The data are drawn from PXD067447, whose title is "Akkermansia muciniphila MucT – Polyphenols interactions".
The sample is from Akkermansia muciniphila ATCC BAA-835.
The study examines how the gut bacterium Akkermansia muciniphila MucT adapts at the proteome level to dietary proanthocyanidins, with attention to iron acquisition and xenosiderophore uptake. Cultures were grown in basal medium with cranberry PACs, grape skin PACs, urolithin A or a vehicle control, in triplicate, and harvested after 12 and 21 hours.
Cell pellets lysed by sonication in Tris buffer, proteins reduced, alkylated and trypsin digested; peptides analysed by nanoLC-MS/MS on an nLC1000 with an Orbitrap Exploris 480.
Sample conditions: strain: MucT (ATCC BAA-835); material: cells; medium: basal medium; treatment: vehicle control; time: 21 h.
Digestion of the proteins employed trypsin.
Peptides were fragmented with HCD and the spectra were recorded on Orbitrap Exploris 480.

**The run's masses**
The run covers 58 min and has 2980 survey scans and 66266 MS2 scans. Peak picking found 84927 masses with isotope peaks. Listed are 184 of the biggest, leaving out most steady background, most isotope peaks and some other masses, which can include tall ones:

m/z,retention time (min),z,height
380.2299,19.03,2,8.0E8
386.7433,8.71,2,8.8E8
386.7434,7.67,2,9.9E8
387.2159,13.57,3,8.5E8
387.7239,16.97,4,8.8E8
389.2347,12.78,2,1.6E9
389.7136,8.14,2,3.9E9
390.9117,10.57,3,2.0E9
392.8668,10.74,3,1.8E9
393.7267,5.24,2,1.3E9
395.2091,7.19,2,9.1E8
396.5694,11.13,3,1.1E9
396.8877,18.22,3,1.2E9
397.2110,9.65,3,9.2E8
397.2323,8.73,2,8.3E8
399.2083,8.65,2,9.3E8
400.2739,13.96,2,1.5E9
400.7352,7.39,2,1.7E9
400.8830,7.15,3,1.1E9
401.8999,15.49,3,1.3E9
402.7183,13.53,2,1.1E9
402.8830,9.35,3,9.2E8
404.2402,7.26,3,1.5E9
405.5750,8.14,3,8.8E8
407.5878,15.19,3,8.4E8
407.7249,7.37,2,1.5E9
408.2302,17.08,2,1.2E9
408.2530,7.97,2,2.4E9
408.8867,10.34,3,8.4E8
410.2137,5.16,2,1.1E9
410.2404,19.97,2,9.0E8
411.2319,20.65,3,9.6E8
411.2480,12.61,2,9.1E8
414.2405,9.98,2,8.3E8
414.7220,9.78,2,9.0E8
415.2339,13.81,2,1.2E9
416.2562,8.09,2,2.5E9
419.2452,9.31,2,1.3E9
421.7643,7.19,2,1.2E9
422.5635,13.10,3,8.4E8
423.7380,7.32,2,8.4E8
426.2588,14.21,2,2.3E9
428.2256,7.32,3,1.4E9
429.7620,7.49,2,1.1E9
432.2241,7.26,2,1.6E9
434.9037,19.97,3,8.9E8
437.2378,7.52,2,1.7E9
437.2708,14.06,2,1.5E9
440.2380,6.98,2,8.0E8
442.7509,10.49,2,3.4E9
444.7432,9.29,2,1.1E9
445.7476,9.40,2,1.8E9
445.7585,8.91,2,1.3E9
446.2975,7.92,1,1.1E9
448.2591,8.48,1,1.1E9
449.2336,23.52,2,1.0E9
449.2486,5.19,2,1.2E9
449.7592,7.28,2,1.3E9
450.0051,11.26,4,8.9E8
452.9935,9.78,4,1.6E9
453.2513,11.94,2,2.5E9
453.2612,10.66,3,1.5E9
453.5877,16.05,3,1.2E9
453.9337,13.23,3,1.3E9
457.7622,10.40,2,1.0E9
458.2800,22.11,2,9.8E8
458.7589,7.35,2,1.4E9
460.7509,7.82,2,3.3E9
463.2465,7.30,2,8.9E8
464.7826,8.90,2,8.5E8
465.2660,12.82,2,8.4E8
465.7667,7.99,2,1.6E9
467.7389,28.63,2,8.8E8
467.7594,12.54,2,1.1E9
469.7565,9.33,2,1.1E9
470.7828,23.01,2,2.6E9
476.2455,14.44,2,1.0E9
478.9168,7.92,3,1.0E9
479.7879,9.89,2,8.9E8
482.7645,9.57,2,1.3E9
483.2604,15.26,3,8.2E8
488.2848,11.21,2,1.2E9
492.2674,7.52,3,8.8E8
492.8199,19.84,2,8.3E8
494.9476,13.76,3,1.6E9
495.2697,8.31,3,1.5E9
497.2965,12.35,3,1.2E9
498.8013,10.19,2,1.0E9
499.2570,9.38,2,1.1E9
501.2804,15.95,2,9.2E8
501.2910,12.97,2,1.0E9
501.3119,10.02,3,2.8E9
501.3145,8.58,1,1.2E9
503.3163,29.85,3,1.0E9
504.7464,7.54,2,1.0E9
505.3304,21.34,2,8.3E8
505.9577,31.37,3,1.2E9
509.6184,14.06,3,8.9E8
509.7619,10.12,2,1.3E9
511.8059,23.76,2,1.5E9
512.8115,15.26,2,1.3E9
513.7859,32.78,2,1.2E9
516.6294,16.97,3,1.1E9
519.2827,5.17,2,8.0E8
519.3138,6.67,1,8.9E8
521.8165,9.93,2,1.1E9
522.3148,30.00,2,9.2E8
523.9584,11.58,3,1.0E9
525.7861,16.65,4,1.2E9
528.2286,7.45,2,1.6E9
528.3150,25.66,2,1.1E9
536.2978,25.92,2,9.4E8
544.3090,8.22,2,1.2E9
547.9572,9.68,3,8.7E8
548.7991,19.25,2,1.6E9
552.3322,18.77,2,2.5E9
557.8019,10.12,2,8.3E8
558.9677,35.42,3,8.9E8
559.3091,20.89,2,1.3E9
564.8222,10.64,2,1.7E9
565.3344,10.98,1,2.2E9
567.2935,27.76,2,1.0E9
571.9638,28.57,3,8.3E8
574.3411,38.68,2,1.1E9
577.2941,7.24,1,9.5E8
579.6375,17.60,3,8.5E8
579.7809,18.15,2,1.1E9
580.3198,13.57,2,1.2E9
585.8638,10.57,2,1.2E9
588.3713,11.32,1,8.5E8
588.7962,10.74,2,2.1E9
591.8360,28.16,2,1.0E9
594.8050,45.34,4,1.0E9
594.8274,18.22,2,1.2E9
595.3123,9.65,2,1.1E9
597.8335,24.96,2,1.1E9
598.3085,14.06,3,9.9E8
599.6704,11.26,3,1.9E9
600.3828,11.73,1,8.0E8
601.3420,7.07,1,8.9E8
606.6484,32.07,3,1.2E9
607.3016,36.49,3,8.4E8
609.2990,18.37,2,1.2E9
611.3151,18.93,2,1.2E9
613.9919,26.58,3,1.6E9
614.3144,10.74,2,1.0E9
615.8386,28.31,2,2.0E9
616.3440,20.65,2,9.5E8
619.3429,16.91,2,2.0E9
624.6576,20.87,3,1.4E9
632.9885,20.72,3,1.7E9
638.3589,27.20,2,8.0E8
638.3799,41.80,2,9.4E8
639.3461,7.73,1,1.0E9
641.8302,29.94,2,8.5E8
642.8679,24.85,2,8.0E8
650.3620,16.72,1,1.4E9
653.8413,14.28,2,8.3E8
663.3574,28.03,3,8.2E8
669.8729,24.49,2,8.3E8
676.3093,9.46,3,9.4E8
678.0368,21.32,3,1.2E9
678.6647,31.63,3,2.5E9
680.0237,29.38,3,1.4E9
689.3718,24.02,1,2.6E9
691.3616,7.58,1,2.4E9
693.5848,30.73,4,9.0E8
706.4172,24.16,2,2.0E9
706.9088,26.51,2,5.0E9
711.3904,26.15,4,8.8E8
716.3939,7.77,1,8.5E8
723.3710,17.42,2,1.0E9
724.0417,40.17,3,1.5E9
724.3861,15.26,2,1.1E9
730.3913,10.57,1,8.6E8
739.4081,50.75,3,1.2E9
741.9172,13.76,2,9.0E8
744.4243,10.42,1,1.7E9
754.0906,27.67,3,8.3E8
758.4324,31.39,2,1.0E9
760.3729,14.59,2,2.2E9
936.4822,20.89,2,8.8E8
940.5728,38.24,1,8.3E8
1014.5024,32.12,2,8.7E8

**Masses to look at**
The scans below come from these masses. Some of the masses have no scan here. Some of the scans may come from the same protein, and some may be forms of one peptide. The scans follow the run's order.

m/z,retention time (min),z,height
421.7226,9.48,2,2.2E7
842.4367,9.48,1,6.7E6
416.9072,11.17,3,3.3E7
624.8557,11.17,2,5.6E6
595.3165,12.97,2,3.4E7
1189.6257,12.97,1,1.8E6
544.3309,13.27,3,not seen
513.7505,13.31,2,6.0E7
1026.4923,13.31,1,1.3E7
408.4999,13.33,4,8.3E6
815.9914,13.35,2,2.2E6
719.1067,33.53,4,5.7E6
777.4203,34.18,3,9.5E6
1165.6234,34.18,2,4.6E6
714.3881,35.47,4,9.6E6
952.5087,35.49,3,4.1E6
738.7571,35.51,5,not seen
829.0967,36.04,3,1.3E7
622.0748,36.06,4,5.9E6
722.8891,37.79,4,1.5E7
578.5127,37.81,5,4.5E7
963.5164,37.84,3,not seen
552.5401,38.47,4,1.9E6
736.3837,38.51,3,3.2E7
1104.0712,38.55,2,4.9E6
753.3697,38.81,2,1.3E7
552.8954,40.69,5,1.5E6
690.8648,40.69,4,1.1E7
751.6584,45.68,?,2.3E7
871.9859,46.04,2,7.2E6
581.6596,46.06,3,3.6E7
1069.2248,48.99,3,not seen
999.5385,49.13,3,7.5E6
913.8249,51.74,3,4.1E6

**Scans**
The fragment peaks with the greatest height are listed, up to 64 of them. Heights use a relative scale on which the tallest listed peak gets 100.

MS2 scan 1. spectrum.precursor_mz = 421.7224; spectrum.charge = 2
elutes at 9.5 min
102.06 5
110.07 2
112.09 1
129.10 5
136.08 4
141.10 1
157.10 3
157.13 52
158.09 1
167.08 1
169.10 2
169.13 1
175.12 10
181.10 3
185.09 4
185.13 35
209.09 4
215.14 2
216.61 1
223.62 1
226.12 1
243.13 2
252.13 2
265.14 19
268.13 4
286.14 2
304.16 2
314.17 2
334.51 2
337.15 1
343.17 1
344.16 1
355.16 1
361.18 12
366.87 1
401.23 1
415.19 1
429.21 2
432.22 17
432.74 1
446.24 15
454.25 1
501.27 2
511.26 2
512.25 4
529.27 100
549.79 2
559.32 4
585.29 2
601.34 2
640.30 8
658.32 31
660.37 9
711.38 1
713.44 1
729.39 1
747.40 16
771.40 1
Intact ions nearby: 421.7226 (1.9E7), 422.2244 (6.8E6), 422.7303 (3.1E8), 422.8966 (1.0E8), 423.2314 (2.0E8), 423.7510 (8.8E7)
Interpretation: ALEPAGER
Confidence: 99%
Source protein: 2-isopropylmalate synthase (leuA, B2ULC1)
Explained peaks:
* 102.06 = imm. E
* 112.09 = imm. R-NH3
* 141.10 = internal PA-CO
* 157.13 = a_2
* 158.09 = y_1-NH3
* 169.10 = internal PA
* 175.12 = y_1
* 185.13 = b_2
* 215.14 = internal LE-CO
* 216.61 = y_4(2+)
* 226.12 = internal PAG
* 243.13 = internal LE
* 265.14 = y_5(2+)
* 304.16 = y_2
* 314.17 = b_3
* 343.17 = y_3-H2O
* 344.16 = y_3-NH3
* 361.18 = y_3
* 415.19 = y_4-NH3
* 432.22 = y_4
* 511.26 = y_5-H2O
* 512.25 = y_5-NH3
* 529.27 = y_5
* 640.30 = y_6-H2O
* 658.32 = y_6
* 771.40 = y_7

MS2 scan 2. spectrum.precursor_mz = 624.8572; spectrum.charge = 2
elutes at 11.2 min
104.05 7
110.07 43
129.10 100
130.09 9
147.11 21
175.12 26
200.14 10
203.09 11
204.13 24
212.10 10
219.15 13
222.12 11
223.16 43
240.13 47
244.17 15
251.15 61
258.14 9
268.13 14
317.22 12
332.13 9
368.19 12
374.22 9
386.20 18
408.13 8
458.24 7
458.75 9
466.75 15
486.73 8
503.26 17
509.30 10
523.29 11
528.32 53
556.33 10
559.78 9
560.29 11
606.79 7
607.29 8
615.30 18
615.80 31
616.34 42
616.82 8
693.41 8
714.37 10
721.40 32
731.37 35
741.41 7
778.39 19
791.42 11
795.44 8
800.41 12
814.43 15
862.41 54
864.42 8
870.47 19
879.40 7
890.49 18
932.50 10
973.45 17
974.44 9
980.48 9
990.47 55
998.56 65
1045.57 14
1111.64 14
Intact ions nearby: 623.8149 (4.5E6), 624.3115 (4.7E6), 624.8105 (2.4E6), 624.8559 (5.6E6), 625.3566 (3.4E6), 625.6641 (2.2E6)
Interpretation: HLKENVPNIGK
Confidence: 99%
Source protein: 2-isopropylmalate synthase (leuA, B2ULC1)
Explained peaks:
* 110.07 = imm. H
* 129.10 = y_1-H2O
* 130.09 = y_1-NH3
* 147.11 = y_1
* 204.13 = y_2
* 212.10 = internal PN
* 223.16 = a_2
* 240.13 = internal KE-H2O
* 251.15 = b_2
* 258.14 = internal KE
* 317.22 = y_3
* 458.24 = b_8-NH3(2+)
* 466.75 = b_8(2+)
* 523.29 = b_9(2+)
* 528.32 = y_5
* 556.33 = y_10(2+)
* 616.34 = p-NH3(2+)
* 693.41 = a_6
* 721.40 = b_6
* 870.47 = y_8
* 932.50 = b_8
* 998.56 = y_9
* 1045.57 = b_9
* 1111.64 = y_10

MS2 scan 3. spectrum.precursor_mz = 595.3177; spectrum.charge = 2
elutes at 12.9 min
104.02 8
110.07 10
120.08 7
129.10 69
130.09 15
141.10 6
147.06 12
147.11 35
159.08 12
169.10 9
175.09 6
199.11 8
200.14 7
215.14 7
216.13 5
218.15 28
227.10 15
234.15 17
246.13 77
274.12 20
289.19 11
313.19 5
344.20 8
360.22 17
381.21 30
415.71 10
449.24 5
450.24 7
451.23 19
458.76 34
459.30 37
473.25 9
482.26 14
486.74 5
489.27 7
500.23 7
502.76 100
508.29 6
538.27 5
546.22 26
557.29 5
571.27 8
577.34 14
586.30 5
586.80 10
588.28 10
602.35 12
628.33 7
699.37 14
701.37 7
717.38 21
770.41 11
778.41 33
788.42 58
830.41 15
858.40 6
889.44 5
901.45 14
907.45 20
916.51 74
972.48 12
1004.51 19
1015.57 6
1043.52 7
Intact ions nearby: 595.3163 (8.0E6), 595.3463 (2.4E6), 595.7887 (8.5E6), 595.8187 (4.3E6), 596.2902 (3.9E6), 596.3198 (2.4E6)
Interpretation: C(pam)VKADIEAAAK
Confidence: 90%
Source protein: 2-isopropylmalate synthase (leuA, B2ULC1)
Explained peaks:
* 129.10 = y_1-H2O
* 130.09 = y_1-NH3
* 147.06 = a_1
* 147.11 = y_1
* 200.14 = y_2-H2O
* 218.15 = y_2
* 246.13 = a_2
* 274.12 = b_2
* 289.19 = y_3
* 360.22 = y_4
* 415.71 = b_7(2+)
* 450.24 = y_9-NH3(2+)
* 451.23 = b_8(2+)
* 458.76 = y_9(2+)
* 473.25 = b_4
* 486.74 = b_9(2+)
* 489.27 = y_5
* 508.29 = y_10(2+)
* 586.80 = p-NH3(2+)
* 588.28 = b_5
* 602.35 = y_6
* 699.37 = y_7-H2O
* 701.37 = b_6
* 717.38 = y_7
* 770.41 = y_8-H2O
* 788.42 = y_8
* 830.41 = b_7
* 901.45 = b_8
* 916.51 = y_9
* 972.48 = b_9
* 1015.57 = y_10
* 1043.52 = b_10

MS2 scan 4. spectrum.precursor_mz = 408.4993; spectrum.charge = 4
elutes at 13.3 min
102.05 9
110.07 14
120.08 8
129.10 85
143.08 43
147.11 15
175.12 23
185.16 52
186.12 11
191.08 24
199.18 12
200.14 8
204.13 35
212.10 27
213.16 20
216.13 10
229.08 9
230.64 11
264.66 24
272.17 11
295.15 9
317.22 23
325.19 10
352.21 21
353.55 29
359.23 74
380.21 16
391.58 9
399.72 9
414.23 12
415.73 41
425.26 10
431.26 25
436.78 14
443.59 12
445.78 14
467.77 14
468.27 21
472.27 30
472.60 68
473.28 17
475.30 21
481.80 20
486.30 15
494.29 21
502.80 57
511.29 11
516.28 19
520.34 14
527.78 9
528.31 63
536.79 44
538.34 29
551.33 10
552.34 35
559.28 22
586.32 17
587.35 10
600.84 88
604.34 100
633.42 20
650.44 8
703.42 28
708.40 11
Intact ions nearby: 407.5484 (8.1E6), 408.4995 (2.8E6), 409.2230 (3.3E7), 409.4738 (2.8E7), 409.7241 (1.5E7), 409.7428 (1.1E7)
Compared with scan 2, this peptide measures about 382.27 Da heavier. Shared peaks include that scan's y_1, y_2, y_3 and y_5. Moved by the same mass: that scan's b_2 to 633.42 (b_5 here).
Interpretation: IIRHLKENVPNIGK
Confidence: 99%
Source protein: 2-isopropylmalate synthase (leuA, B2ULC1)
Explained peaks:
* 102.05 = imm. E
* 110.07 = imm. H
* 129.10 = y_1-H2O
* 147.11 = y_1
* 186.12 = y_2-H2O
* 199.18 = a_2
* 204.13 = y_2
* 216.13 = y_4(2+)
* 264.66 = y_5(2+)
* 317.22 = y_3
* 325.19 = internal PNI
* 414.23 = y_4-NH3
* 431.26 = y_4
* 436.78 = b_7-H2O(2+)
* 445.78 = b_7(2+)
* 494.29 = b_8-NH3(2+)
* 502.80 = b_8(2+)
* 511.29 = y_5-NH3
* 520.34 = b_4
* 528.31 = y_5
* 552.34 = b_9(2+)
* 633.42 = b_5

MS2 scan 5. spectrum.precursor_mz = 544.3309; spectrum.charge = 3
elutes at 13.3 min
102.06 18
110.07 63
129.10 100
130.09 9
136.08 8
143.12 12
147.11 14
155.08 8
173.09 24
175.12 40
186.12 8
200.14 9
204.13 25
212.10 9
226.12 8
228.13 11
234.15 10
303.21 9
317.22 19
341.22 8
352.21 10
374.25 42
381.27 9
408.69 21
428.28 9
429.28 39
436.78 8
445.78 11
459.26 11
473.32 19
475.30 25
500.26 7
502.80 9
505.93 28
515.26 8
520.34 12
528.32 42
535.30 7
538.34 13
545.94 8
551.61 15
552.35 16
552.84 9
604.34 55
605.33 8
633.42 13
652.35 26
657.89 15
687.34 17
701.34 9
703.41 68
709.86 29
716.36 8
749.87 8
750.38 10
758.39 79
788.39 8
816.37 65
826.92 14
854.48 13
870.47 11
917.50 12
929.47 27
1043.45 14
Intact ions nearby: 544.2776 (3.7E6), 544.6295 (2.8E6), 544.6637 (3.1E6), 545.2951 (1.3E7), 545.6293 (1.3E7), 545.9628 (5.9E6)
The same neutral mass as scan 4, in a different charge state and at about the same time. Shared peaks include scan 4's b_4, b_5, b_7(2+), b_8(2+), y_1, y_2, y_3 and y_5.
Interpretation: IIRHLKENVPNIGK
Confidence: 99%
Source protein: 2-isopropylmalate synthase (leuA, B2ULC1)
Explained peaks:
* 102.06 = imm. E
* 110.07 = imm. H
* 129.10 = y_1-H2O
* 130.09 = y_1-NH3
* 147.11 = y_1
* 186.12 = y_2-H2O
* 204.13 = y_2
* 317.22 = y_3
* 381.27 = b_6(2+)
* 436.78 = b_7-H2O(2+)
* 445.78 = b_7(2+)
* 502.80 = b_8(2+)
* 520.34 = b_4
* 528.32 = y_5
* 633.42 = b_5
* 657.89 = b_11(2+)
* 870.47 = y_8

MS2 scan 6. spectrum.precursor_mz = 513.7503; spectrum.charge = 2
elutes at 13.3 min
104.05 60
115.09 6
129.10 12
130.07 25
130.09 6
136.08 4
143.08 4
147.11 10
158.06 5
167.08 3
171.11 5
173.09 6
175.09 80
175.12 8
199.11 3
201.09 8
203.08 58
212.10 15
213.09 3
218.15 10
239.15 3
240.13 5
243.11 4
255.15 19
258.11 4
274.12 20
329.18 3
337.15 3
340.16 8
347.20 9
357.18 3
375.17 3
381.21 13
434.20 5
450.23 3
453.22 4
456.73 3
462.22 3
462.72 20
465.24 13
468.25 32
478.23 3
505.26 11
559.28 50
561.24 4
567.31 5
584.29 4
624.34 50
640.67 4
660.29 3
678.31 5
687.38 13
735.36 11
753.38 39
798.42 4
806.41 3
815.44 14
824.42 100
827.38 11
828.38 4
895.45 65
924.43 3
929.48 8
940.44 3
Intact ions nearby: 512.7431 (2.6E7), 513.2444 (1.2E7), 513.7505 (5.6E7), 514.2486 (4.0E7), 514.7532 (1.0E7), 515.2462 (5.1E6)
Interpretation: MAAEGVSYAK
Confidence: 99%
Source protein: 2-isopropylmalate synthase (leuA, B2ULC1)
Explained peaks:
* 104.05 = imm. M
* 115.09 = internal AA-CO
* 129.10 = y_1-H2O
* 130.09 = y_1-NH3
* 136.08 = imm. Y
* 143.08 = internal AA
* 147.11 = y_1
* 173.09 = internal AE-CO
* 175.09 = a_2
* 201.09 = internal AE
* 203.08 = b_2
* 218.15 = y_2
* 258.11 = internal AEG
* 274.12 = b_3
* 357.18 = internal AEGV
* 381.21 = y_3
* 450.23 = y_4-H2O
* 468.25 = y_4
* 567.31 = y_5
* 624.34 = y_6
* 735.36 = y_7-H2O
* 753.38 = y_7
* 806.41 = y_8-H2O
* 824.42 = y_8
* 895.45 = y_9

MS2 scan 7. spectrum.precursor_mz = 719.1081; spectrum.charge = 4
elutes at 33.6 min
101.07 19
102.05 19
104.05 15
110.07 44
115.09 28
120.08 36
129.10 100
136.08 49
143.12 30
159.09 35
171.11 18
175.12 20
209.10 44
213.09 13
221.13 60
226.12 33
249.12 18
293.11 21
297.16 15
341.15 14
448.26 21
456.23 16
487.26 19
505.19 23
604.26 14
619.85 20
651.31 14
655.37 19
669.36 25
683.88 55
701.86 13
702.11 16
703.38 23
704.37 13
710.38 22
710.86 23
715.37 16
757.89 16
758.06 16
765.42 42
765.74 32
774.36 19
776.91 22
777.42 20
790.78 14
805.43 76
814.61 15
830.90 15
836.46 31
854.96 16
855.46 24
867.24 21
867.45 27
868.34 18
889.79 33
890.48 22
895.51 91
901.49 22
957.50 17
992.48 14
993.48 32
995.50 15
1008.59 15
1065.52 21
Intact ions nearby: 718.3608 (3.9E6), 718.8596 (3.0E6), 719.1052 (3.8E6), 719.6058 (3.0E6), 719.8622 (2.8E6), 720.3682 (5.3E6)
Interpretation: ETYEVMDPQAVGWGATELPLTKHSGR isolated at M+1
Confidence: 90%
Source protein: 2-isopropylmalate synthase (leuA, B2ULC1)
Explained peaks:
* 101.07 = imm. Q
* 102.05 = a_1
* 104.05 = imm. M
* 110.07 = imm. H
* 136.08 = imm. Y
* 159.09 = imm. W
* 175.12 = y_1
* 213.09 = b_2-H2O
* 297.16 = internal PQA
* 341.15 = internal DPQ
* 448.26 = y_8(2+)
* 456.23 = y_4
* 505.19 = b_4-H2O
* 604.26 = b_5-H2O
* 619.85 = y_11(2+)
* 655.37 = y_12(2+)
* 683.88 = y_13(2+)
* 776.91 = y_14(2+)
* 805.43 = y_15(2+)
* 854.96 = y_16(2+)
* 855.46 = y_16(2+) iso1
* 868.34 = b_7
* 890.48 = y_17(2+)
* 895.51 = y_8
* 1008.59 = y_9

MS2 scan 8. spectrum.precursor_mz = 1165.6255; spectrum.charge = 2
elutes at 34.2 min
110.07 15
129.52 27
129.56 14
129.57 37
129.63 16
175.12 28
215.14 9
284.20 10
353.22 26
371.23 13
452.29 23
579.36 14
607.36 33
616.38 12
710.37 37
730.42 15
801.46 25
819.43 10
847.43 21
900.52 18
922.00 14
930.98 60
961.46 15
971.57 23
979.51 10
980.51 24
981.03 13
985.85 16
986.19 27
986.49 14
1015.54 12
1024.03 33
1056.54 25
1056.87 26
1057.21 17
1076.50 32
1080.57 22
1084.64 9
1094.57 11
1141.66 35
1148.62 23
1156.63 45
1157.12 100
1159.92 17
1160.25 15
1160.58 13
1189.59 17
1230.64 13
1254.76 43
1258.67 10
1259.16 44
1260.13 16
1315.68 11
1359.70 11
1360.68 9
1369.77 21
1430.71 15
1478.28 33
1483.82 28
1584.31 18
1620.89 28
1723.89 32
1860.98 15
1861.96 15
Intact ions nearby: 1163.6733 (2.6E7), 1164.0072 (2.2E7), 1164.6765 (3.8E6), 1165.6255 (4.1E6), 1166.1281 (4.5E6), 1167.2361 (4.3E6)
Interpretation: AVISVHCHNDLGLAVANSLAAVR
Confidence: 99%
Source protein: 2-isopropylmalate synthase (leuA, B2ULC1)
Explained peaks:
* 110.07 = imm. H
* 175.12 = y_1
* 284.20 = b_3
* 353.22 = b_4-H2O
* 371.23 = b_4
* 452.29 = b_5-H2O
* 579.36 = a_6
* 607.36 = b_6
* 616.38 = y_6
* 710.37 = b_7
* 730.42 = y_7
* 801.46 = y_8
* 819.43 = a_8
* 847.43 = b_8
* 900.52 = y_9
* 930.98 = y_18(2+)
* 961.46 = b_9
* 971.57 = y_10
* 980.51 = y_19(2+)
* 1024.03 = y_20(2+)
* 1076.50 = b_10
* 1080.57 = y_21(2+)
* 1084.64 = y_11
* 1141.66 = y_12
* 1156.63 = p-H2O(2+)
* 1157.12 = p-NH3(2+)
* 1189.59 = b_11
* 1254.76 = y_13
* 1359.70 = b_13
* 1369.77 = y_14
* 1430.71 = b_14
* 1483.82 = y_15
* 1620.89 = y_16
* 1723.89 = y_17

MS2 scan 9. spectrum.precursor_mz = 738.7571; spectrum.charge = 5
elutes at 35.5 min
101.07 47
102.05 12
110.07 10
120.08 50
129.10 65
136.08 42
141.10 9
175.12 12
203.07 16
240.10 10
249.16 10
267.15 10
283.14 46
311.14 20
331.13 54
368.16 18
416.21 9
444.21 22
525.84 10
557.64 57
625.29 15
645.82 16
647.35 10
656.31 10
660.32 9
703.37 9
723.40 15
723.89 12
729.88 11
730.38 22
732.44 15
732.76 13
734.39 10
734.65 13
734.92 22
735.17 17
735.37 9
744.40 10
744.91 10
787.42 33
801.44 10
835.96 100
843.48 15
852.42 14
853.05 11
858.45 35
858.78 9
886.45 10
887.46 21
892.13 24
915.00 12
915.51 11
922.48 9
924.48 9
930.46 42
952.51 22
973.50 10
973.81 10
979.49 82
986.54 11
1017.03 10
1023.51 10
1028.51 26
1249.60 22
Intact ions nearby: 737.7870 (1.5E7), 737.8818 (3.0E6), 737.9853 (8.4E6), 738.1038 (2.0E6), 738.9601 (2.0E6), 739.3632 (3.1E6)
Interpretation: SDQIYFFDTTLRDGEQCPGASMNLREKLEVAR
Confidence: 90%
Source protein: 2-isopropylmalate synthase (leuA, B2ULC1)
Explained peaks:
* 101.07 = imm. Q
* 102.05 = imm. E
* 120.08 = imm. F
* 136.08 = imm. Y
* 175.12 = y_1
* 203.07 = b_2
* 283.14 = internal YF-CO
* 311.14 = internal YF
* 331.13 = b_3
* 416.21 = a_4
* 444.21 = b_4
* 557.64 = y_15(3+)
* 723.40 = y_12(2+)
* 735.17 = p-H2O(5+)
* 735.37 = b_12-H2O(2+)
* 787.42 = y_14(2+)
* 835.96 = y_15(2+)
* 887.46 = y_16(2+)
* 892.13 = y_24(3+)
* 930.46 = y_25(3+)
* 979.49 = y_26(3+)
* 1028.51 = y_27(3+)

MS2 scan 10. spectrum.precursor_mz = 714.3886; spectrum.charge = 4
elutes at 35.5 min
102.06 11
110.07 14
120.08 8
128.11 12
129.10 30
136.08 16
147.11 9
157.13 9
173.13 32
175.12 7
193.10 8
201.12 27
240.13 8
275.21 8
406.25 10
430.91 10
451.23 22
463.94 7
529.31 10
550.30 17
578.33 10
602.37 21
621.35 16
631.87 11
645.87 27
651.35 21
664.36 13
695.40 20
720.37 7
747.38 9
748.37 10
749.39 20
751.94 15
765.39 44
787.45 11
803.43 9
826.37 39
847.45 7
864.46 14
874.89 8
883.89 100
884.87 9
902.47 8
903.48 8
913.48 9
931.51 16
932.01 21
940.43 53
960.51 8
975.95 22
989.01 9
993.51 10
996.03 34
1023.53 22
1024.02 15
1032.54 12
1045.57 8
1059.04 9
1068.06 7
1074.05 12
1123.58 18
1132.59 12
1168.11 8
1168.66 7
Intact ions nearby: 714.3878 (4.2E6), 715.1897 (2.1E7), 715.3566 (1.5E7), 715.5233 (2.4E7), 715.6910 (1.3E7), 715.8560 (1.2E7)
Interpretation: AAVKSRLEQLGHVLTEEEVNTVFER
Confidence: 90%
Source protein: 2-isopropylmalate synthase (leuA, B2ULC1)
Explained peaks:
* 102.06 = imm. E
* 110.07 = imm. H
* 120.08 = imm. F
* 175.12 = y_1
* 430.91 = b_12(3+)
* 451.23 = y_3
* 463.94 = b_13(3+)
* 550.30 = y_4
* 578.33 = b_16(3+)
* 621.35 = b_17(3+)
* 645.87 = b_12(2+)
* 651.35 = y_5
* 664.36 = b_18(3+)
* 695.40 = b_13(2+)
* 747.38 = y_6-H2O
* 748.37 = y_6-NH3
* 751.94 = b_14(2+)
* 765.39 = y_6
* 864.46 = y_7
* 931.51 = b_17(2+)
* 932.01 = b_17(2+) iso1
* 993.51 = y_8
* 996.03 = b_18(2+)
* 1045.57 = b_19(2+)

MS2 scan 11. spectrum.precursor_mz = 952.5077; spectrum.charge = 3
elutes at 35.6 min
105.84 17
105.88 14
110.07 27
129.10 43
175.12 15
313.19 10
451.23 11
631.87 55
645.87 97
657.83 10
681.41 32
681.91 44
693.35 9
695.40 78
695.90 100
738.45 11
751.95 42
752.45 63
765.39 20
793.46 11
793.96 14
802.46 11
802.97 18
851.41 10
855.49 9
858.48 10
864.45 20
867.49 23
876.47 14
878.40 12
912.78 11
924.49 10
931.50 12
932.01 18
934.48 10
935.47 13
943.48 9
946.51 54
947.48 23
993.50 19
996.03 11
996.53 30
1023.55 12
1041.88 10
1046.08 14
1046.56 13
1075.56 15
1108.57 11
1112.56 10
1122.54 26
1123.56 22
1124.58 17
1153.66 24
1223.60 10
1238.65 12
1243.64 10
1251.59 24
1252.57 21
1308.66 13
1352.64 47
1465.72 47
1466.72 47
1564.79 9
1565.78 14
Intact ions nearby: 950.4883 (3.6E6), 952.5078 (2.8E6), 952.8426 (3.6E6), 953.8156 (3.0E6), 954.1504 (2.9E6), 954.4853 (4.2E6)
Interpretation: AAVKSRLEQLGHVLTEEEVNTVFER isolated at M+1
Confidence: 99%
Source protein: 2-isopropylmalate synthase (leuA, B2ULC1)
Explained peaks:
* 110.07 = imm. H
* 175.12 = y_1
* 451.23 = y_3
* 645.87 = b_12(2+)
* 695.40 = b_13(2+)
* 695.90 = b_13(2+) iso1
* 751.95 = b_14(2+)
* 752.45 = b_14(2+) iso1
* 765.39 = y_6
* 793.46 = b_15-H2O(2+)
* 793.96 = b_15-NH3(2+)
* 802.46 = b_15(2+)
* 802.97 = b_15(2+) iso1
* 855.49 = b_8
* 858.48 = b_16-NH3(2+)
* 864.45 = y_7
* 931.50 = b_17(2+)
* 932.01 = b_17(2+) iso1
* 946.51 = p-NH3(3+)
* 993.50 = y_8
* 996.03 = b_18(2+)
* 996.53 = b_18(2+) iso1
* 1112.56 = y_19-H2O(2+)
* 1122.54 = y_9
* 1153.66 = b_11
* 1251.59 = y_10
* 1352.64 = y_11
* 1465.72 = y_12
* 1466.72 = y_12 iso1
* 1564.79 = y_13
* 1565.78 = y_13 iso1

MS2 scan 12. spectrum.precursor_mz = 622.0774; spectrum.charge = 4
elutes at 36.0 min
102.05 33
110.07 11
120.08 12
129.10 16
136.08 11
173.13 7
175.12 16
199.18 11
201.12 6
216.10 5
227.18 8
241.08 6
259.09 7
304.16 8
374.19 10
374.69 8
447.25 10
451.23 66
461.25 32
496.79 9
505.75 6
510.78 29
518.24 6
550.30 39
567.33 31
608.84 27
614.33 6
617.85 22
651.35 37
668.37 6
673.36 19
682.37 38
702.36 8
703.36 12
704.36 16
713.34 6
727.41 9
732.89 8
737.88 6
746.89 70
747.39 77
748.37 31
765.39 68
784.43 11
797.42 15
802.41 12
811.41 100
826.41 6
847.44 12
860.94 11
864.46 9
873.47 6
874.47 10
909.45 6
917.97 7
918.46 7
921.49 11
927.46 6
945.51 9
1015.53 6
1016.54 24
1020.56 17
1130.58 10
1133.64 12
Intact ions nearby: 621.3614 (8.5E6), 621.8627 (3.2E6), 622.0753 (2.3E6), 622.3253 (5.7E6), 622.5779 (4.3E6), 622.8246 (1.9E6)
Relative to scan 10, the neutral mass is about 369.24 Da lighter. Recurring here: scan 10's y_1, y_3, y_4, y_5, y_6 and y_7. Shifted by that mass, divided by the ion's charge: scan 10's b_12(2+) to 461.25 (b_8(2+) here), b_13(2+) to 510.78 (b_9(2+) here), b_14(2+) to 567.33 (b_10(2+) here), b_17(2+) to 746.89 (b_13(2+) here), b_18(2+) to 811.41 (b_14(2+) here).
Interpretation: SRLEQLGHVLTEEEVNTVFER
Confidence: 90%
Source protein: 2-isopropylmalate synthase (leuA, B2ULC1)
Explained peaks:
* 102.05 = imm. E
* 110.07 = imm. H
* 120.08 = imm. F
* 173.13 = internal TV-CO
* 175.12 = y_1
* 201.12 = internal TV
* 216.10 = internal NT
* 241.08 = internal EE-H2O
* 259.09 = internal EE
* 304.16 = y_2
* 374.19 = y_6-H2O(2+)
* 374.69 = y_6-NH3(2+)
* 451.23 = y_3
* 461.25 = b_8(2+)
* 510.78 = b_9(2+)
* 550.30 = y_4
* 567.33 = b_10(2+)
* 608.84 = b_11-H2O(2+)
* 614.33 = b_5
* 617.85 = b_11(2+)
* 651.35 = y_5
* 673.36 = b_12-H2O(2+)
* 682.37 = b_12(2+)
* 727.41 = b_6
* 737.88 = b_13-H2O(2+)
* 746.89 = b_13(2+)
* 747.39 = b_13(2+) iso1
* 748.37 = y_6-NH3
* 765.39 = y_6
* 784.43 = b_7
* 802.41 = b_14-H2O(2+)
* 811.41 = b_14(2+)
* 860.94 = b_15(2+)
* 864.46 = y_7
* 909.45 = b_16-NH3(2+)
* 917.97 = b_16(2+)
* 921.49 = b_8
* 1020.56 = b_9
* 1133.64 = b_10

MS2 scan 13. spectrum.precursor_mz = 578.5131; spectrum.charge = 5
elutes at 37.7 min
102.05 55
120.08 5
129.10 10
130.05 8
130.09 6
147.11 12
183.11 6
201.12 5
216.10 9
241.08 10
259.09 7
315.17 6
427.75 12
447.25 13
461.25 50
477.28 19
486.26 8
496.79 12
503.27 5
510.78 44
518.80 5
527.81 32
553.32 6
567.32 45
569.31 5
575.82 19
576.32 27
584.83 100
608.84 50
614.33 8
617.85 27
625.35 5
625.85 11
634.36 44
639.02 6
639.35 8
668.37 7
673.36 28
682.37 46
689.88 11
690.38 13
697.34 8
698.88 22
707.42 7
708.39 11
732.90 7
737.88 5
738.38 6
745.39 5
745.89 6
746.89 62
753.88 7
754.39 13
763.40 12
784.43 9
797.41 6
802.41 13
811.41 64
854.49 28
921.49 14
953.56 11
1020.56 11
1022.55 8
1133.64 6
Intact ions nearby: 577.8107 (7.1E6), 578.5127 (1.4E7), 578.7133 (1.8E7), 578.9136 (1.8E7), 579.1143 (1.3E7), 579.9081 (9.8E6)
Against scan 12, this peptide measures about 403.25 Da heavier. Recurring here: scan 12's b_9, b_9(2+), b_10, b_10(2+), b_11(2+), b_12(2+), b_13(2+) and b_14(2+). Moved by the same mass: scan 12's y_2 to 707.42 (y_5 here), y_3 to 854.49 (y_6 here), y_4 to 953.56 (y_7 here).
Interpretation: SRLEQLGHVLTEEEVNTVFERFKK
Confidence: 99%
Source protein: 2-isopropylmalate synthase (leuA, B2ULC1)
Explained peaks:
* 102.05 = imm. E
* 120.08 = imm. F
* 129.10 = y_1-H2O
* 130.09 = y_1-NH3
* 147.11 = y_1
* 183.11 = internal TV-H2O
* 201.12 = internal TV
* 216.10 = internal NT
* 241.08 = internal EE-H2O
* 259.09 = internal EE
* 315.17 = internal VNT
* 427.75 = y_6(2+)
* 461.25 = b_8(2+)
* 477.28 = y_7(2+)
* 486.26 = b_4
* 510.78 = b_9(2+)
* 518.80 = y_8-H2O(2+)
* 527.81 = y_8(2+)
* 567.32 = b_10(2+)
* 575.82 = y_9-H2O(2+)
* 576.32 = y_9-NH3(2+)
* 584.83 = y_9(2+)
* 608.84 = b_11-H2O(2+)
* 614.33 = b_5
* 617.85 = b_11(2+)
* 625.35 = y_10-H2O(2+)
* 625.85 = y_10-NH3(2+)
* 634.36 = y_10(2+)
* 673.36 = b_12-H2O(2+)
* 682.37 = b_12(2+)
* 689.88 = y_11-H2O(2+)
* 690.38 = y_11-NH3(2+)
* 698.88 = y_11(2+)
* 707.42 = y_5
* 737.88 = b_13-H2O(2+)
* 738.38 = b_13-NH3(2+)
* 746.89 = b_13(2+)
* 763.40 = y_12(2+)
* 784.43 = b_7
* 802.41 = b_14-H2O(2+)
* 811.41 = b_14(2+)
* 854.49 = y_6
* 921.49 = b_8
* 953.56 = y_7
* 1020.56 = b_9
* 1133.64 = b_10

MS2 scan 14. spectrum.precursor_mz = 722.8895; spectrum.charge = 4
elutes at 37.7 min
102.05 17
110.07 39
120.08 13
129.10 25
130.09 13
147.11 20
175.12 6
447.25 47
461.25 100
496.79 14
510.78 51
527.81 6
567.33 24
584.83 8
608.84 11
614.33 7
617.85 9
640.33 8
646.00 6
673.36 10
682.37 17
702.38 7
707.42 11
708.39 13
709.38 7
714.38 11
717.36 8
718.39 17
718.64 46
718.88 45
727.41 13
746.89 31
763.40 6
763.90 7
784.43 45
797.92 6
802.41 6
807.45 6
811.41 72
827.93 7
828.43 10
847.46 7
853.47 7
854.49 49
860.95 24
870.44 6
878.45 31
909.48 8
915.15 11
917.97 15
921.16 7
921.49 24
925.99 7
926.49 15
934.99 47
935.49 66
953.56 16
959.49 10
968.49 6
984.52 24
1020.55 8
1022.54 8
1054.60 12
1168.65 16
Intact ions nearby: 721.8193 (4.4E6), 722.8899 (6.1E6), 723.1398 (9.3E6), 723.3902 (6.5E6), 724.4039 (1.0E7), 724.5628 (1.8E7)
Same neutral mass as scan 13, at another charge and at about the same time. Recurring here: that scan's b_14(2+), y_1, y_5, y_6, y_7, y_8(2+), y_9(2+) and y_12(2+).
Interpretation: SRLEQLGHVLTEEEVNTVFERFKK
Confidence: 99%
Source protein: 2-isopropylmalate synthase (leuA, B2ULC1)
Explained peaks:
* 102.05 = imm. E
* 110.07 = imm. H
* 120.08 = imm. F
* 129.10 = y_1-H2O
* 130.09 = y_1-NH3
* 147.11 = y_1
* 461.25 = b_8(2+)
* 510.78 = b_9(2+)
* 527.81 = y_8(2+)
* 567.33 = b_10(2+)
* 584.83 = y_9(2+)
* 608.84 = b_11-H2O(2+)
* 614.33 = b_5
* 617.85 = b_11(2+)
* 646.00 = b_17(3+)
* 673.36 = b_12-H2O(2+)
* 682.37 = b_12(2+)
* 707.42 = y_5
* 718.64 = p-NH3(4+)
* 718.88 = p-NH3(4+) iso1
* 727.41 = b_6
* 746.89 = b_13(2+)
* 763.40 = y_12(2+)
* 784.43 = b_7
* 802.41 = b_14-H2O(2+)
* 811.41 = b_14(2+)
* 827.93 = y_13(2+)
* 828.43 = y_13(2+) iso1
* 854.49 = y_6
* 860.95 = b_15(2+)
* 878.45 = y_14(2+)
* 917.97 = b_16(2+)
* 921.49 = b_8
* 925.99 = y_15-H2O(2+)
* 926.49 = y_15-NH3(2+)
* 934.99 = y_15(2+)
* 935.49 = y_15(2+) iso1
* 953.56 = y_7
* 959.49 = b_17-H2O(2+)
* 968.49 = b_17(2+)
* 984.52 = y_16(2+)
* 1020.55 = b_9
* 1054.60 = y_8
* 1168.65 = y_9

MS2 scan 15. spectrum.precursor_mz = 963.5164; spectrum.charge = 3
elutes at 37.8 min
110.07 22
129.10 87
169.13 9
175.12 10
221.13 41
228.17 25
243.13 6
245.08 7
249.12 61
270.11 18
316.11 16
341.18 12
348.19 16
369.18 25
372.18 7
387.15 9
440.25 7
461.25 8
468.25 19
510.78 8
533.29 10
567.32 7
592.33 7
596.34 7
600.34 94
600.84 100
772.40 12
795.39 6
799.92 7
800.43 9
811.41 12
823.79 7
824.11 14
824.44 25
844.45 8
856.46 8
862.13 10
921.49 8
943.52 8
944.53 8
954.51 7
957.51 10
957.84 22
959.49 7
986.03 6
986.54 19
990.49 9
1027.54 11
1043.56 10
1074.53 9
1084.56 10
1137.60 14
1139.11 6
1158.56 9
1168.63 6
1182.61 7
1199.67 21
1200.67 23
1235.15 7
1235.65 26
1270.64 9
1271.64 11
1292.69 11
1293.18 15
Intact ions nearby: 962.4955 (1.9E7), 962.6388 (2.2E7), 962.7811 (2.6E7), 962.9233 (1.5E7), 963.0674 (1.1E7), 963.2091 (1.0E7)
Same neutral mass as scan 14, in a different charge state and at about the same time. Shared peaks include that scan's b_8, b_8(2+), b_9(2+), b_10(2+) and b_14(2+).
Interpretation: SRLEQLGHVLTEEEVNTVFERFKK
Confidence: 60%
Source protein: 2-isopropylmalate synthase (leuA, B2ULC1), if the peptide is right
Explained peaks:
* 110.07 = imm. H
* 129.10 = y_1-H2O
* 461.25 = b_8(2+)
* 510.78 = b_9(2+)
* 567.32 = b_10(2+)
* 811.41 = b_14(2+)
* 921.49 = b_8
* 957.51 = p-H2O(3+)
* 957.84 = p-NH3(3+)
* 959.49 = b_17-H2O(2+)

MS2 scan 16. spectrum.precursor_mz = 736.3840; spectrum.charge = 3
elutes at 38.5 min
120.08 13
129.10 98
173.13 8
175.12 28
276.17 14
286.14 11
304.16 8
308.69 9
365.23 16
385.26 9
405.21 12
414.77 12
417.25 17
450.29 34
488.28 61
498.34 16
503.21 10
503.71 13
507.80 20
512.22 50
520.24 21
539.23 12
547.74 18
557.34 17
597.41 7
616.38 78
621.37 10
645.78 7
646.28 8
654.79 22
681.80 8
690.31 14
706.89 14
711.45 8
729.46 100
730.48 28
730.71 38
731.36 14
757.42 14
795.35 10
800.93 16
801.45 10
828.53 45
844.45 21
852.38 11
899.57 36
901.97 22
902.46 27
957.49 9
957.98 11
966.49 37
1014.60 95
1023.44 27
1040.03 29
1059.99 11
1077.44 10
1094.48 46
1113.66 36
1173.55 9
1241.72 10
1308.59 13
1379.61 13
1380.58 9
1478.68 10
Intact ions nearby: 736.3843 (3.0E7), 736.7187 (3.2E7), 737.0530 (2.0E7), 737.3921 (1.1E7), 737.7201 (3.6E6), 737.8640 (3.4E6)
Interpretation: KFEDSSTGNGAVDAVIKAIER
Confidence: 99%
Source protein: 2-isopropylmalate synthase (leuA, B2ULC1)
Explained peaks:
* 120.08 = imm. F
* 175.12 = y_1
* 276.17 = b_2
* 286.14 = internal AVD
* 304.16 = y_2
* 308.69 = y_5(2+)
* 365.23 = y_6(2+)
* 405.21 = b_3
* 414.77 = y_7(2+)
* 417.25 = y_3
* 450.29 = y_8(2+)
* 488.28 = y_4
* 503.21 = b_4-NH3
* 503.71 = b_10-NH3(2+)
* 507.80 = y_9(2+)
* 512.22 = b_10(2+)
* 520.24 = b_4
* 539.23 = b_11-NH3(2+)
* 547.74 = b_11(2+)
* 557.34 = y_10(2+)
* 616.38 = y_5
* 621.37 = y_12(2+)
* 645.78 = b_13-H2O(2+)
* 646.28 = b_13-NH3(2+)
* 654.79 = b_13(2+)
* 690.31 = b_14(2+)
* 706.89 = y_14(2+)
* 711.45 = y_6-H2O
* 729.46 = y_6
* 730.71 = p-NH3(3+)
* 757.42 = y_15(2+)
* 795.35 = b_7
* 800.93 = y_16(2+)
* 828.53 = y_7
* 844.45 = y_17(2+)
* 852.38 = b_8
* 899.57 = y_8
* 901.97 = y_18(2+)
* 957.49 = y_19-H2O(2+)
* 957.98 = y_19-NH3(2+)
* 966.49 = y_19(2+)
* 1014.60 = y_9
* 1023.44 = b_10
* 1040.03 = y_20(2+)
* 1077.44 = b_11-NH3
* 1094.48 = b_11
* 1113.66 = y_10
* 1241.72 = y_12
* 1379.61 = b_14
* 1478.68 = b_15

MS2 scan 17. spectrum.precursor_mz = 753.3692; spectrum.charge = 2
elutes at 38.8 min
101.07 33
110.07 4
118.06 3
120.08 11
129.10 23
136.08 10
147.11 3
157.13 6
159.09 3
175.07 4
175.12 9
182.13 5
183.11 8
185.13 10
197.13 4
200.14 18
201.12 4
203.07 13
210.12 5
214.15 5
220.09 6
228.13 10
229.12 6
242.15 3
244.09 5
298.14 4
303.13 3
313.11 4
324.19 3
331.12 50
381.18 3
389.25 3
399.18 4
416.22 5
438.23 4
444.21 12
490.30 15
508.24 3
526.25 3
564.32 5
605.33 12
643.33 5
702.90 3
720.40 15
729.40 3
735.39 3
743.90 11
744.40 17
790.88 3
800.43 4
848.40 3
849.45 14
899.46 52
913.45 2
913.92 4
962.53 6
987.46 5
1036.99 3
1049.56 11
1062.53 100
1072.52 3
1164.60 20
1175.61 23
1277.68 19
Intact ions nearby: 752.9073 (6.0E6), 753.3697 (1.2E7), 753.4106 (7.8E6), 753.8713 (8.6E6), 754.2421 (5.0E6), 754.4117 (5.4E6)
Against scan 9, the neutral mass is about 2184.03 Da lighter. Shared peaks include that scan's b_2, b_3, b_4 and y_1.
Interpretation: SDQIYFFDTTLR
Confidence: 99%
Source protein: 2-isopropylmalate synthase (leuA, B2ULC1)
Explained peaks:
* 101.07 = imm. Q
* 120.08 = imm. F
* 136.08 = imm. Y
* 175.07 = a_2
* 175.12 = y_1
* 203.07 = b_2
* 214.15 = internal QI-CO
* 242.15 = internal QI
* 244.09 = internal DQ
* 303.13 = a_3
* 313.11 = b_3-H2O
* 331.12 = b_3
* 389.25 = y_3
* 416.22 = a_4
* 444.21 = b_4
* 490.30 = y_4
* 605.33 = y_5
* 643.33 = y_10-H2O(2+)
* 899.46 = y_7
* 1062.53 = y_8
* 1175.61 = y_9

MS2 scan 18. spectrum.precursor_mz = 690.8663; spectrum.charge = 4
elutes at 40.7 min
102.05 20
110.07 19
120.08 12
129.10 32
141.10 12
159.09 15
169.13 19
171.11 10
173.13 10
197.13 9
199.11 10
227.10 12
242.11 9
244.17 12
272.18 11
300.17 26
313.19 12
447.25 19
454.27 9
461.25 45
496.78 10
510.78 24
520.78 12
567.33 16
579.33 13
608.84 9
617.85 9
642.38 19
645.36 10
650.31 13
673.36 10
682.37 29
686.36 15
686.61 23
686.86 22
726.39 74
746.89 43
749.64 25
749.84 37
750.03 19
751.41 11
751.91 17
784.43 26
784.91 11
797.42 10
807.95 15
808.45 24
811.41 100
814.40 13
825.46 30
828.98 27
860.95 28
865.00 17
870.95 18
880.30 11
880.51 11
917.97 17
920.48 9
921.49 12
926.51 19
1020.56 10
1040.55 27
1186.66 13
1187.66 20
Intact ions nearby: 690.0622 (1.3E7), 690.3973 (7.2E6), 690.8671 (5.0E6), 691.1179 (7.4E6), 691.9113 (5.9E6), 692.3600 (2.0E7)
Against scan 14, the neutral mass is about 128.09 Da lighter. The peaks in common include scan 14's b_9(2+), b_10(2+), b_11(2+), b_12(2+), b_13(2+), b_14(2+), b_15(2+) and b_16(2+). Shifted by that mass: scan 14's y_5 to 579.33 (y_4 here), y_6 to 726.39 (y_5 here), y_7 to 825.46 (y_6 here), y_8 to 926.51 (y_7 here), y_9 to 1040.55 (y_8 here).
Interpretation: SRLEQLGHVLTEEEVNTVFERFK
Confidence: 99%
Source protein: 2-isopropylmalate synthase (leuA, B2ULC1)
Explained peaks:
* 102.05 = imm. E
* 110.07 = imm. H
* 120.08 = imm. F
* 129.10 = y_1-H2O
* 171.11 = internal LG
* 461.25 = b_8(2+)
* 510.78 = b_9(2+)
* 520.78 = y_8(2+)
* 567.33 = b_10(2+)
* 579.33 = y_4
* 608.84 = b_11-H2O(2+)
* 617.85 = b_11(2+)
* 673.36 = b_12-H2O(2+)
* 682.37 = b_12(2+)
* 686.36 = p-H2O(4+)
* 686.61 = p-NH3(4+)
* 686.86 = p-NH3(4+) iso1
* 726.39 = y_5
* 746.89 = b_13(2+)
* 784.43 = b_7
* 811.41 = b_14(2+)
* 814.40 = y_13(2+)
* 825.46 = y_6
* 860.95 = b_15(2+)
* 870.95 = y_14(2+)
* 917.97 = b_16(2+)
* 920.48 = y_15(2+)
* 921.49 = b_8
* 926.51 = y_7
* 1020.56 = b_9
* 1040.55 = y_8

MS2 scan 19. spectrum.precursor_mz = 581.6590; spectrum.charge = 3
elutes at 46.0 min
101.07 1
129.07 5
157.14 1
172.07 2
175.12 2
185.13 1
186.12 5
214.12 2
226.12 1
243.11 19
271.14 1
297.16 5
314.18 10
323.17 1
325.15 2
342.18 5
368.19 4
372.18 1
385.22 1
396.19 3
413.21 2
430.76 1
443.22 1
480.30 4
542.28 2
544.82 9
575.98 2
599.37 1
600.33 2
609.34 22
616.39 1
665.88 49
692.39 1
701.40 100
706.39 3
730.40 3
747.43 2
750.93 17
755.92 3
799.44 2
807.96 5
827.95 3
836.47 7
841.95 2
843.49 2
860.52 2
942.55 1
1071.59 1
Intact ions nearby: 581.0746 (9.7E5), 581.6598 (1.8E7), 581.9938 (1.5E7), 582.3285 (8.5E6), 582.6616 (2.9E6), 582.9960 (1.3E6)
Interpretation: AGNVALEEVIMALRTR
Confidence: 99%
Source protein: 2-isopropylmalate synthase (leuA, B2ULC1)
Explained peaks:
* 101.07 = a_2
* 129.07 = b_2
* 157.14 = internal AL-CO
* 172.07 = internal GN
* 175.12 = y_1
* 185.13 = internal AL
* 186.12 = internal NV-CO
* 214.12 = internal NV
* 243.11 = b_3
* 271.14 = internal GNV
* 314.18 = a_4
* 325.15 = b_4-NH3
* 342.18 = b_4
* 372.18 = internal LEE
* 385.22 = a_5
* 396.19 = b_5-NH3
* 413.21 = b_5
* 430.76 = y_7(2+)
* 443.22 = internal ALEE
* 480.30 = y_8(2+)
* 544.82 = y_9(2+)
* 575.98 = p-NH3(3+)
* 599.37 = y_5-NH3
* 600.33 = y_10-H2O(2+)
* 609.34 = y_10(2+)
* 616.39 = y_5
* 665.88 = y_11(2+)
* 692.39 = y_12-H2O(2+)
* 701.40 = y_12(2+)
* 730.40 = y_6-NH3
* 747.43 = y_6
* 750.93 = y_13(2+)
* 799.44 = y_14-NH3(2+)
* 807.96 = y_14(2+)
* 827.95 = y_15-NH3(2+)
* 836.47 = y_15(2+)
* 843.49 = y_7-NH3
* 860.52 = y_7
* 942.55 = y_8-NH3
* 1071.59 = y_9-NH3

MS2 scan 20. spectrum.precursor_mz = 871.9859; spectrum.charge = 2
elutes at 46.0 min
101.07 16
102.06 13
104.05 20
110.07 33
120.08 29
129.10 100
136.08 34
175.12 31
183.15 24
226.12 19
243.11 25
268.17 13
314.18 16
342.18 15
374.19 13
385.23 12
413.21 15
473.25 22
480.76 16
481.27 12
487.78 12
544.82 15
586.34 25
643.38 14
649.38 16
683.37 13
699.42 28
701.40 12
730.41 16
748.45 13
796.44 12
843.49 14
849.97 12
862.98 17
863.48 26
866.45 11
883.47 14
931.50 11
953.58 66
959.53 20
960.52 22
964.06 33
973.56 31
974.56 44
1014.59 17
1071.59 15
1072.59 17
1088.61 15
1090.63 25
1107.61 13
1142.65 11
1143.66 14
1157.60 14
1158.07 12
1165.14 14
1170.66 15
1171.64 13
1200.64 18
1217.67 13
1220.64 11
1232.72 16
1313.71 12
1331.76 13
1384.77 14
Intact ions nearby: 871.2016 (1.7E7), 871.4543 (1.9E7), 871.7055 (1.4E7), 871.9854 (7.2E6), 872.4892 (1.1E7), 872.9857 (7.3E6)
The same neutral mass as scan 19, in a different charge state and at about the same time. Shared peaks include that scan's b_3, b_4, b_5, y_1, y_9(2+) and y_12(2+).
Interpretation: AGNVALEEVIMALRTR
Confidence: 90%
Source protein: 2-isopropylmalate synthase (leuA, B2ULC1)
Explained peaks:
* 101.07 = a_2
* 102.06 = imm. E
* 104.05 = imm. M
* 175.12 = y_1
* 243.11 = b_3
* 314.18 = a_4
* 342.18 = b_4
* 413.21 = b_5
* 544.82 = y_9(2+)
* 701.40 = y_12(2+)
* 730.41 = y_6-NH3
* 843.49 = y_7-NH3
* 862.98 = p-H2O(2+)
* 863.48 = p-H2O(2+) iso1
* 1071.59 = y_9-NH3
* 1072.59 = y_9-NH3 iso1
* 1200.64 = y_10-NH3
* 1217.67 = y_10
* 1313.71 = y_11-NH3
* 1384.77 = y_12-NH3
Probably mixed in: FIREHLYPIPGLLEEMGFSYDPQVGAFKAR [z=4] - y_6 649.38, b_5 683.37, y_7 748.45, b_6 796.44, y_9 973.56

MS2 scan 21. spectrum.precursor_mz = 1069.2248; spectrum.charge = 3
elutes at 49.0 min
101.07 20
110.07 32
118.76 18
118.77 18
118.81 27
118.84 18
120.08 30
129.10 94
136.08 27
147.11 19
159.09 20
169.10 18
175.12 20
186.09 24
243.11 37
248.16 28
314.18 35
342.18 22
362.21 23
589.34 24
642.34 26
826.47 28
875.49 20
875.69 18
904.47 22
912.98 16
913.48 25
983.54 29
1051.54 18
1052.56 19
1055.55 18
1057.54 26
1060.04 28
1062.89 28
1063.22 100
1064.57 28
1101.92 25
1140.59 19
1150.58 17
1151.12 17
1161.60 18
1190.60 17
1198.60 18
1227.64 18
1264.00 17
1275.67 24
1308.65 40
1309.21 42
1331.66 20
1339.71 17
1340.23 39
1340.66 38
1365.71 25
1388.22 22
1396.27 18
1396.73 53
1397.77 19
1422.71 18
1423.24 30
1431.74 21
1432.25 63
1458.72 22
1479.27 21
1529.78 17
Interpretation: AGNVALEEVIMALRTRAGQ(deam)FGDVTDNINTK isolated at M+1
Confidence: 60%
Competing matches: AGNVALEEVIMALRTRAGQFGDVTDN(deam)INTK isolated at M+1 [20%]
Source protein: 2-isopropylmalate synthase (leuA, B2ULC1)
Explained peaks (first sequence):
* 101.07 = a_2
* 120.08 = imm. F
* 129.10 = y_1-H2O
* 147.11 = y_1
* 243.11 = b_3
* 248.16 = y_2
* 314.18 = a_4
* 342.18 = b_4
* 362.21 = y_3
* 589.34 = y_5
* 904.47 = y_8
* 1062.89 = p-H2O(3+)
* 1063.22 = p-NH3(3+)
* 1151.12 = b_22(2+)
* 1161.60 = y_21(2+)
* 1198.60 = b_12
* 1275.67 = y_23(2+)
* 1308.65 = b_25(2+)
* 1331.66 = y_24-NH3(2+)
* 1365.71 = b_26(2+)
* 1388.22 = y_25-NH3(2+)
* 1396.73 = y_25(2+)
* 1423.24 = y_26-H2O(2+)
* 1432.25 = y_26(2+)
* 1479.27 = b_28(2+)
* 1529.78 = b_29(2+)

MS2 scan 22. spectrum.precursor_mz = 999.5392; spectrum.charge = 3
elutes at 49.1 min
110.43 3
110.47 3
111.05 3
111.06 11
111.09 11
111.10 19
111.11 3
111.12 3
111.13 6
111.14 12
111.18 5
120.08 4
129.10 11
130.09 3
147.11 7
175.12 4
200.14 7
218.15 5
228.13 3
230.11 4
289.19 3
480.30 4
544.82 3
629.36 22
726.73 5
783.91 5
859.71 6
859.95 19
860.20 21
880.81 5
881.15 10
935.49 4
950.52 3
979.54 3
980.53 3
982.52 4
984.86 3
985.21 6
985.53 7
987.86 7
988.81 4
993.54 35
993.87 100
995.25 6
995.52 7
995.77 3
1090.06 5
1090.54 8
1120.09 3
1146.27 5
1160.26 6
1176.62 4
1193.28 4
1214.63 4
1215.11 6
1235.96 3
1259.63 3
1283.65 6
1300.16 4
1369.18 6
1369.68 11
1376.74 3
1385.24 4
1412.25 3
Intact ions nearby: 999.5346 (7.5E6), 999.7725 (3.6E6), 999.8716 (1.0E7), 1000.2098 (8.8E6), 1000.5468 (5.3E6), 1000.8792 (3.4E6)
Relative to scan 19, this peptide measures about 1253.64 Da heavier. Recurring here: that scan's y_1, y_8(2+) and y_9(2+).
Interpretation: QVEGTINGIGERAGNVALEEVIMALRTR
Confidence: 60%
Source protein: 2-isopropylmalate synthase (leuA, B2ULC1), if the peptide is right
Explained peaks:
* 175.12 = y_1
* 200.14 = a_2
* 228.13 = b_2
* 480.30 = y_8(2+)
* 544.82 = y_9(2+)
* 880.81 = y_25(3+)
* 881.15 = y_25(3+) iso1
* 993.54 = p-H2O(3+)
* 993.87 = p-NH3(3+)
* 1176.62 = y_22-NH3(2+)
* 1385.24 = y_26(2+)

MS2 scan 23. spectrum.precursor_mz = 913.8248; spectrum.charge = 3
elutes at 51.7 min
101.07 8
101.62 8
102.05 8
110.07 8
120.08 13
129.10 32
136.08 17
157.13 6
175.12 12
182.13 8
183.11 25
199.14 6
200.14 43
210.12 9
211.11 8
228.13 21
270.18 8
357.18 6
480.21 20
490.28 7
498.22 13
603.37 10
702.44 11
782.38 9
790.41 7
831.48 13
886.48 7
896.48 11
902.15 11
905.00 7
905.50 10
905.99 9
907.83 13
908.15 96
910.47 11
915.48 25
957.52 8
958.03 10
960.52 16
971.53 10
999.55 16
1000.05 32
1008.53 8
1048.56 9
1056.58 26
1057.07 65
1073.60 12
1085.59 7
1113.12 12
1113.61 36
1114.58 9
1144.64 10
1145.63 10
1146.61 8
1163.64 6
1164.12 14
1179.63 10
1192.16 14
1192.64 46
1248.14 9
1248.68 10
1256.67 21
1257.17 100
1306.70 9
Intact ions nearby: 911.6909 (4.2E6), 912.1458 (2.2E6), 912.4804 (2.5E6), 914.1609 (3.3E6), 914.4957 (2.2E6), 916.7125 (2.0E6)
Interpretation: QVEGTINGIGERAGNVALEEVIMALR
Confidence: 99%
Source protein: 2-isopropylmalate synthase (leuA, B2ULC1)
Explained peaks:
* 101.07 = a_1
* 102.05 = imm. E
* 175.12 = y_1
* 200.14 = a_2
* 210.12 = b_2-H2O
* 211.11 = b_2-NH3
* 228.13 = b_2
* 357.18 = b_3
* 490.28 = y_4
* 498.22 = b_5-NH3
* 603.37 = y_5
* 702.44 = y_6
* 782.38 = b_8-NH3
* 831.48 = y_7
* 905.99 = y_17-NH3(2+)
* 907.83 = p-H2O(3+)
* 908.15 = p-NH3(3+)
* 960.52 = y_8
* 999.55 = y_19(2+)
* 1000.05 = y_19(2+) iso1
* 1056.58 = y_20(2+)
* 1073.60 = y_9
* 1113.12 = y_21(2+)
* 1144.64 = y_10
* 1163.64 = y_22(2+)
* 1192.16 = y_23(2+)
* 1248.14 = y_24-NH3(2+)
* 1256.67 = y_24(2+)

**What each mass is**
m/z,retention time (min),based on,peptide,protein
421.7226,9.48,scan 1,ALEPAGER,leuA
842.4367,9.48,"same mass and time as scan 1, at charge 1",ALEPAGER,leuA
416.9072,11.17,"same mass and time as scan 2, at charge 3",HLKENVPNIGK,leuA
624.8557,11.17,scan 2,HLKENVPNIGK,leuA
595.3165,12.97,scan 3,C(pam)VKADIEAAAK,leuA
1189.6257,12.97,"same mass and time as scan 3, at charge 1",C(pam)VKADIEAAAK,leuA
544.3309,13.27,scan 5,IIRHLKENVPNIGK,leuA
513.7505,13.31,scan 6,MAAEGVSYAK,leuA
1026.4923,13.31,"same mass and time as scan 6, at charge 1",MAAEGVSYAK,leuA
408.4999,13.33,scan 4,IIRHLKENVPNIGK,leuA
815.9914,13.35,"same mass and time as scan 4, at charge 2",IIRHLKENVPNIGK,leuA
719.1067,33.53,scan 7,ETYEVMDPQAVGWGATELPLTKHSGR isolated at M+1,leuA
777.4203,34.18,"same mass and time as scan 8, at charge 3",AVISVHCHNDLGLAVANSLAAVR,leuA
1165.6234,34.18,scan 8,AVISVHCHNDLGLAVANSLAAVR,leuA
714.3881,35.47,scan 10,AAVKSRLEQLGHVLTEEEVNTVFER,leuA
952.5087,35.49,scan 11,AAVKSRLEQLGHVLTEEEVNTVFER isolated at M+1,leuA
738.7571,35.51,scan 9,SDQIYFFDTTLRDGEQCPGASMNLREKLEVAR,leuA
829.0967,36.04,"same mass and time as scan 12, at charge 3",SRLEQLGHVLTEEEVNTVFER,leuA
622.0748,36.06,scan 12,SRLEQLGHVLTEEEVNTVFER,leuA
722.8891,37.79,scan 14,SRLEQLGHVLTEEEVNTVFERFKK,leuA
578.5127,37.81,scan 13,SRLEQLGHVLTEEEVNTVFERFKK,leuA
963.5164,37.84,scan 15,SRLEQLGHVLTEEEVNTVFERFKK (uncertain),"leuA, if the peptide is right"
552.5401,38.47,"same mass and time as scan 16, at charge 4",KFEDSSTGNGAVDAVIKAIER,leuA
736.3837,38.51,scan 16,KFEDSSTGNGAVDAVIKAIER,leuA
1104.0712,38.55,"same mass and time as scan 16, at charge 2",KFEDSSTGNGAVDAVIKAIER,leuA
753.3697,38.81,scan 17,SDQIYFFDTTLR,leuA
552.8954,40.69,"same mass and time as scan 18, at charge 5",SRLEQLGHVLTEEEVNTVFERFK,leuA
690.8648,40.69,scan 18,SRLEQLGHVLTEEEVNTVFERFK,leuA
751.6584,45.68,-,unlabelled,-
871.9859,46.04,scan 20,AGNVALEEVIMALRTR,leuA
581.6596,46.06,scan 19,AGNVALEEVIMALRTR,leuA
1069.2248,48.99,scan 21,AGNVALEEVIMALRTRAGQ(deam)FGDVTDNINTK isolated at M+1 (uncertain),leuA
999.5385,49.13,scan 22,QVEGTINGIGERAGNVALEEVIMALRTR (uncertain),"leuA, if the peptide is right"
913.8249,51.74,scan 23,QVEGTINGIGERAGNVALEEVIMALR,leuA

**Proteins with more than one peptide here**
- Scans 1, 2, 3, 4, 5, 6, 7, 8, 9, 10, 11, 12, 13, 14, 16, 17, 18, 19, 20, 21 and 23: 17 peptides of 2-isopropylmalate synthase (leuA, B2ULC1). These scans cover residues 2-33, 76-94, 122-131, 184-220, 225-266, 311-364 and 419-439 of its 518 residues. Scans 15 and 22 may belong here too.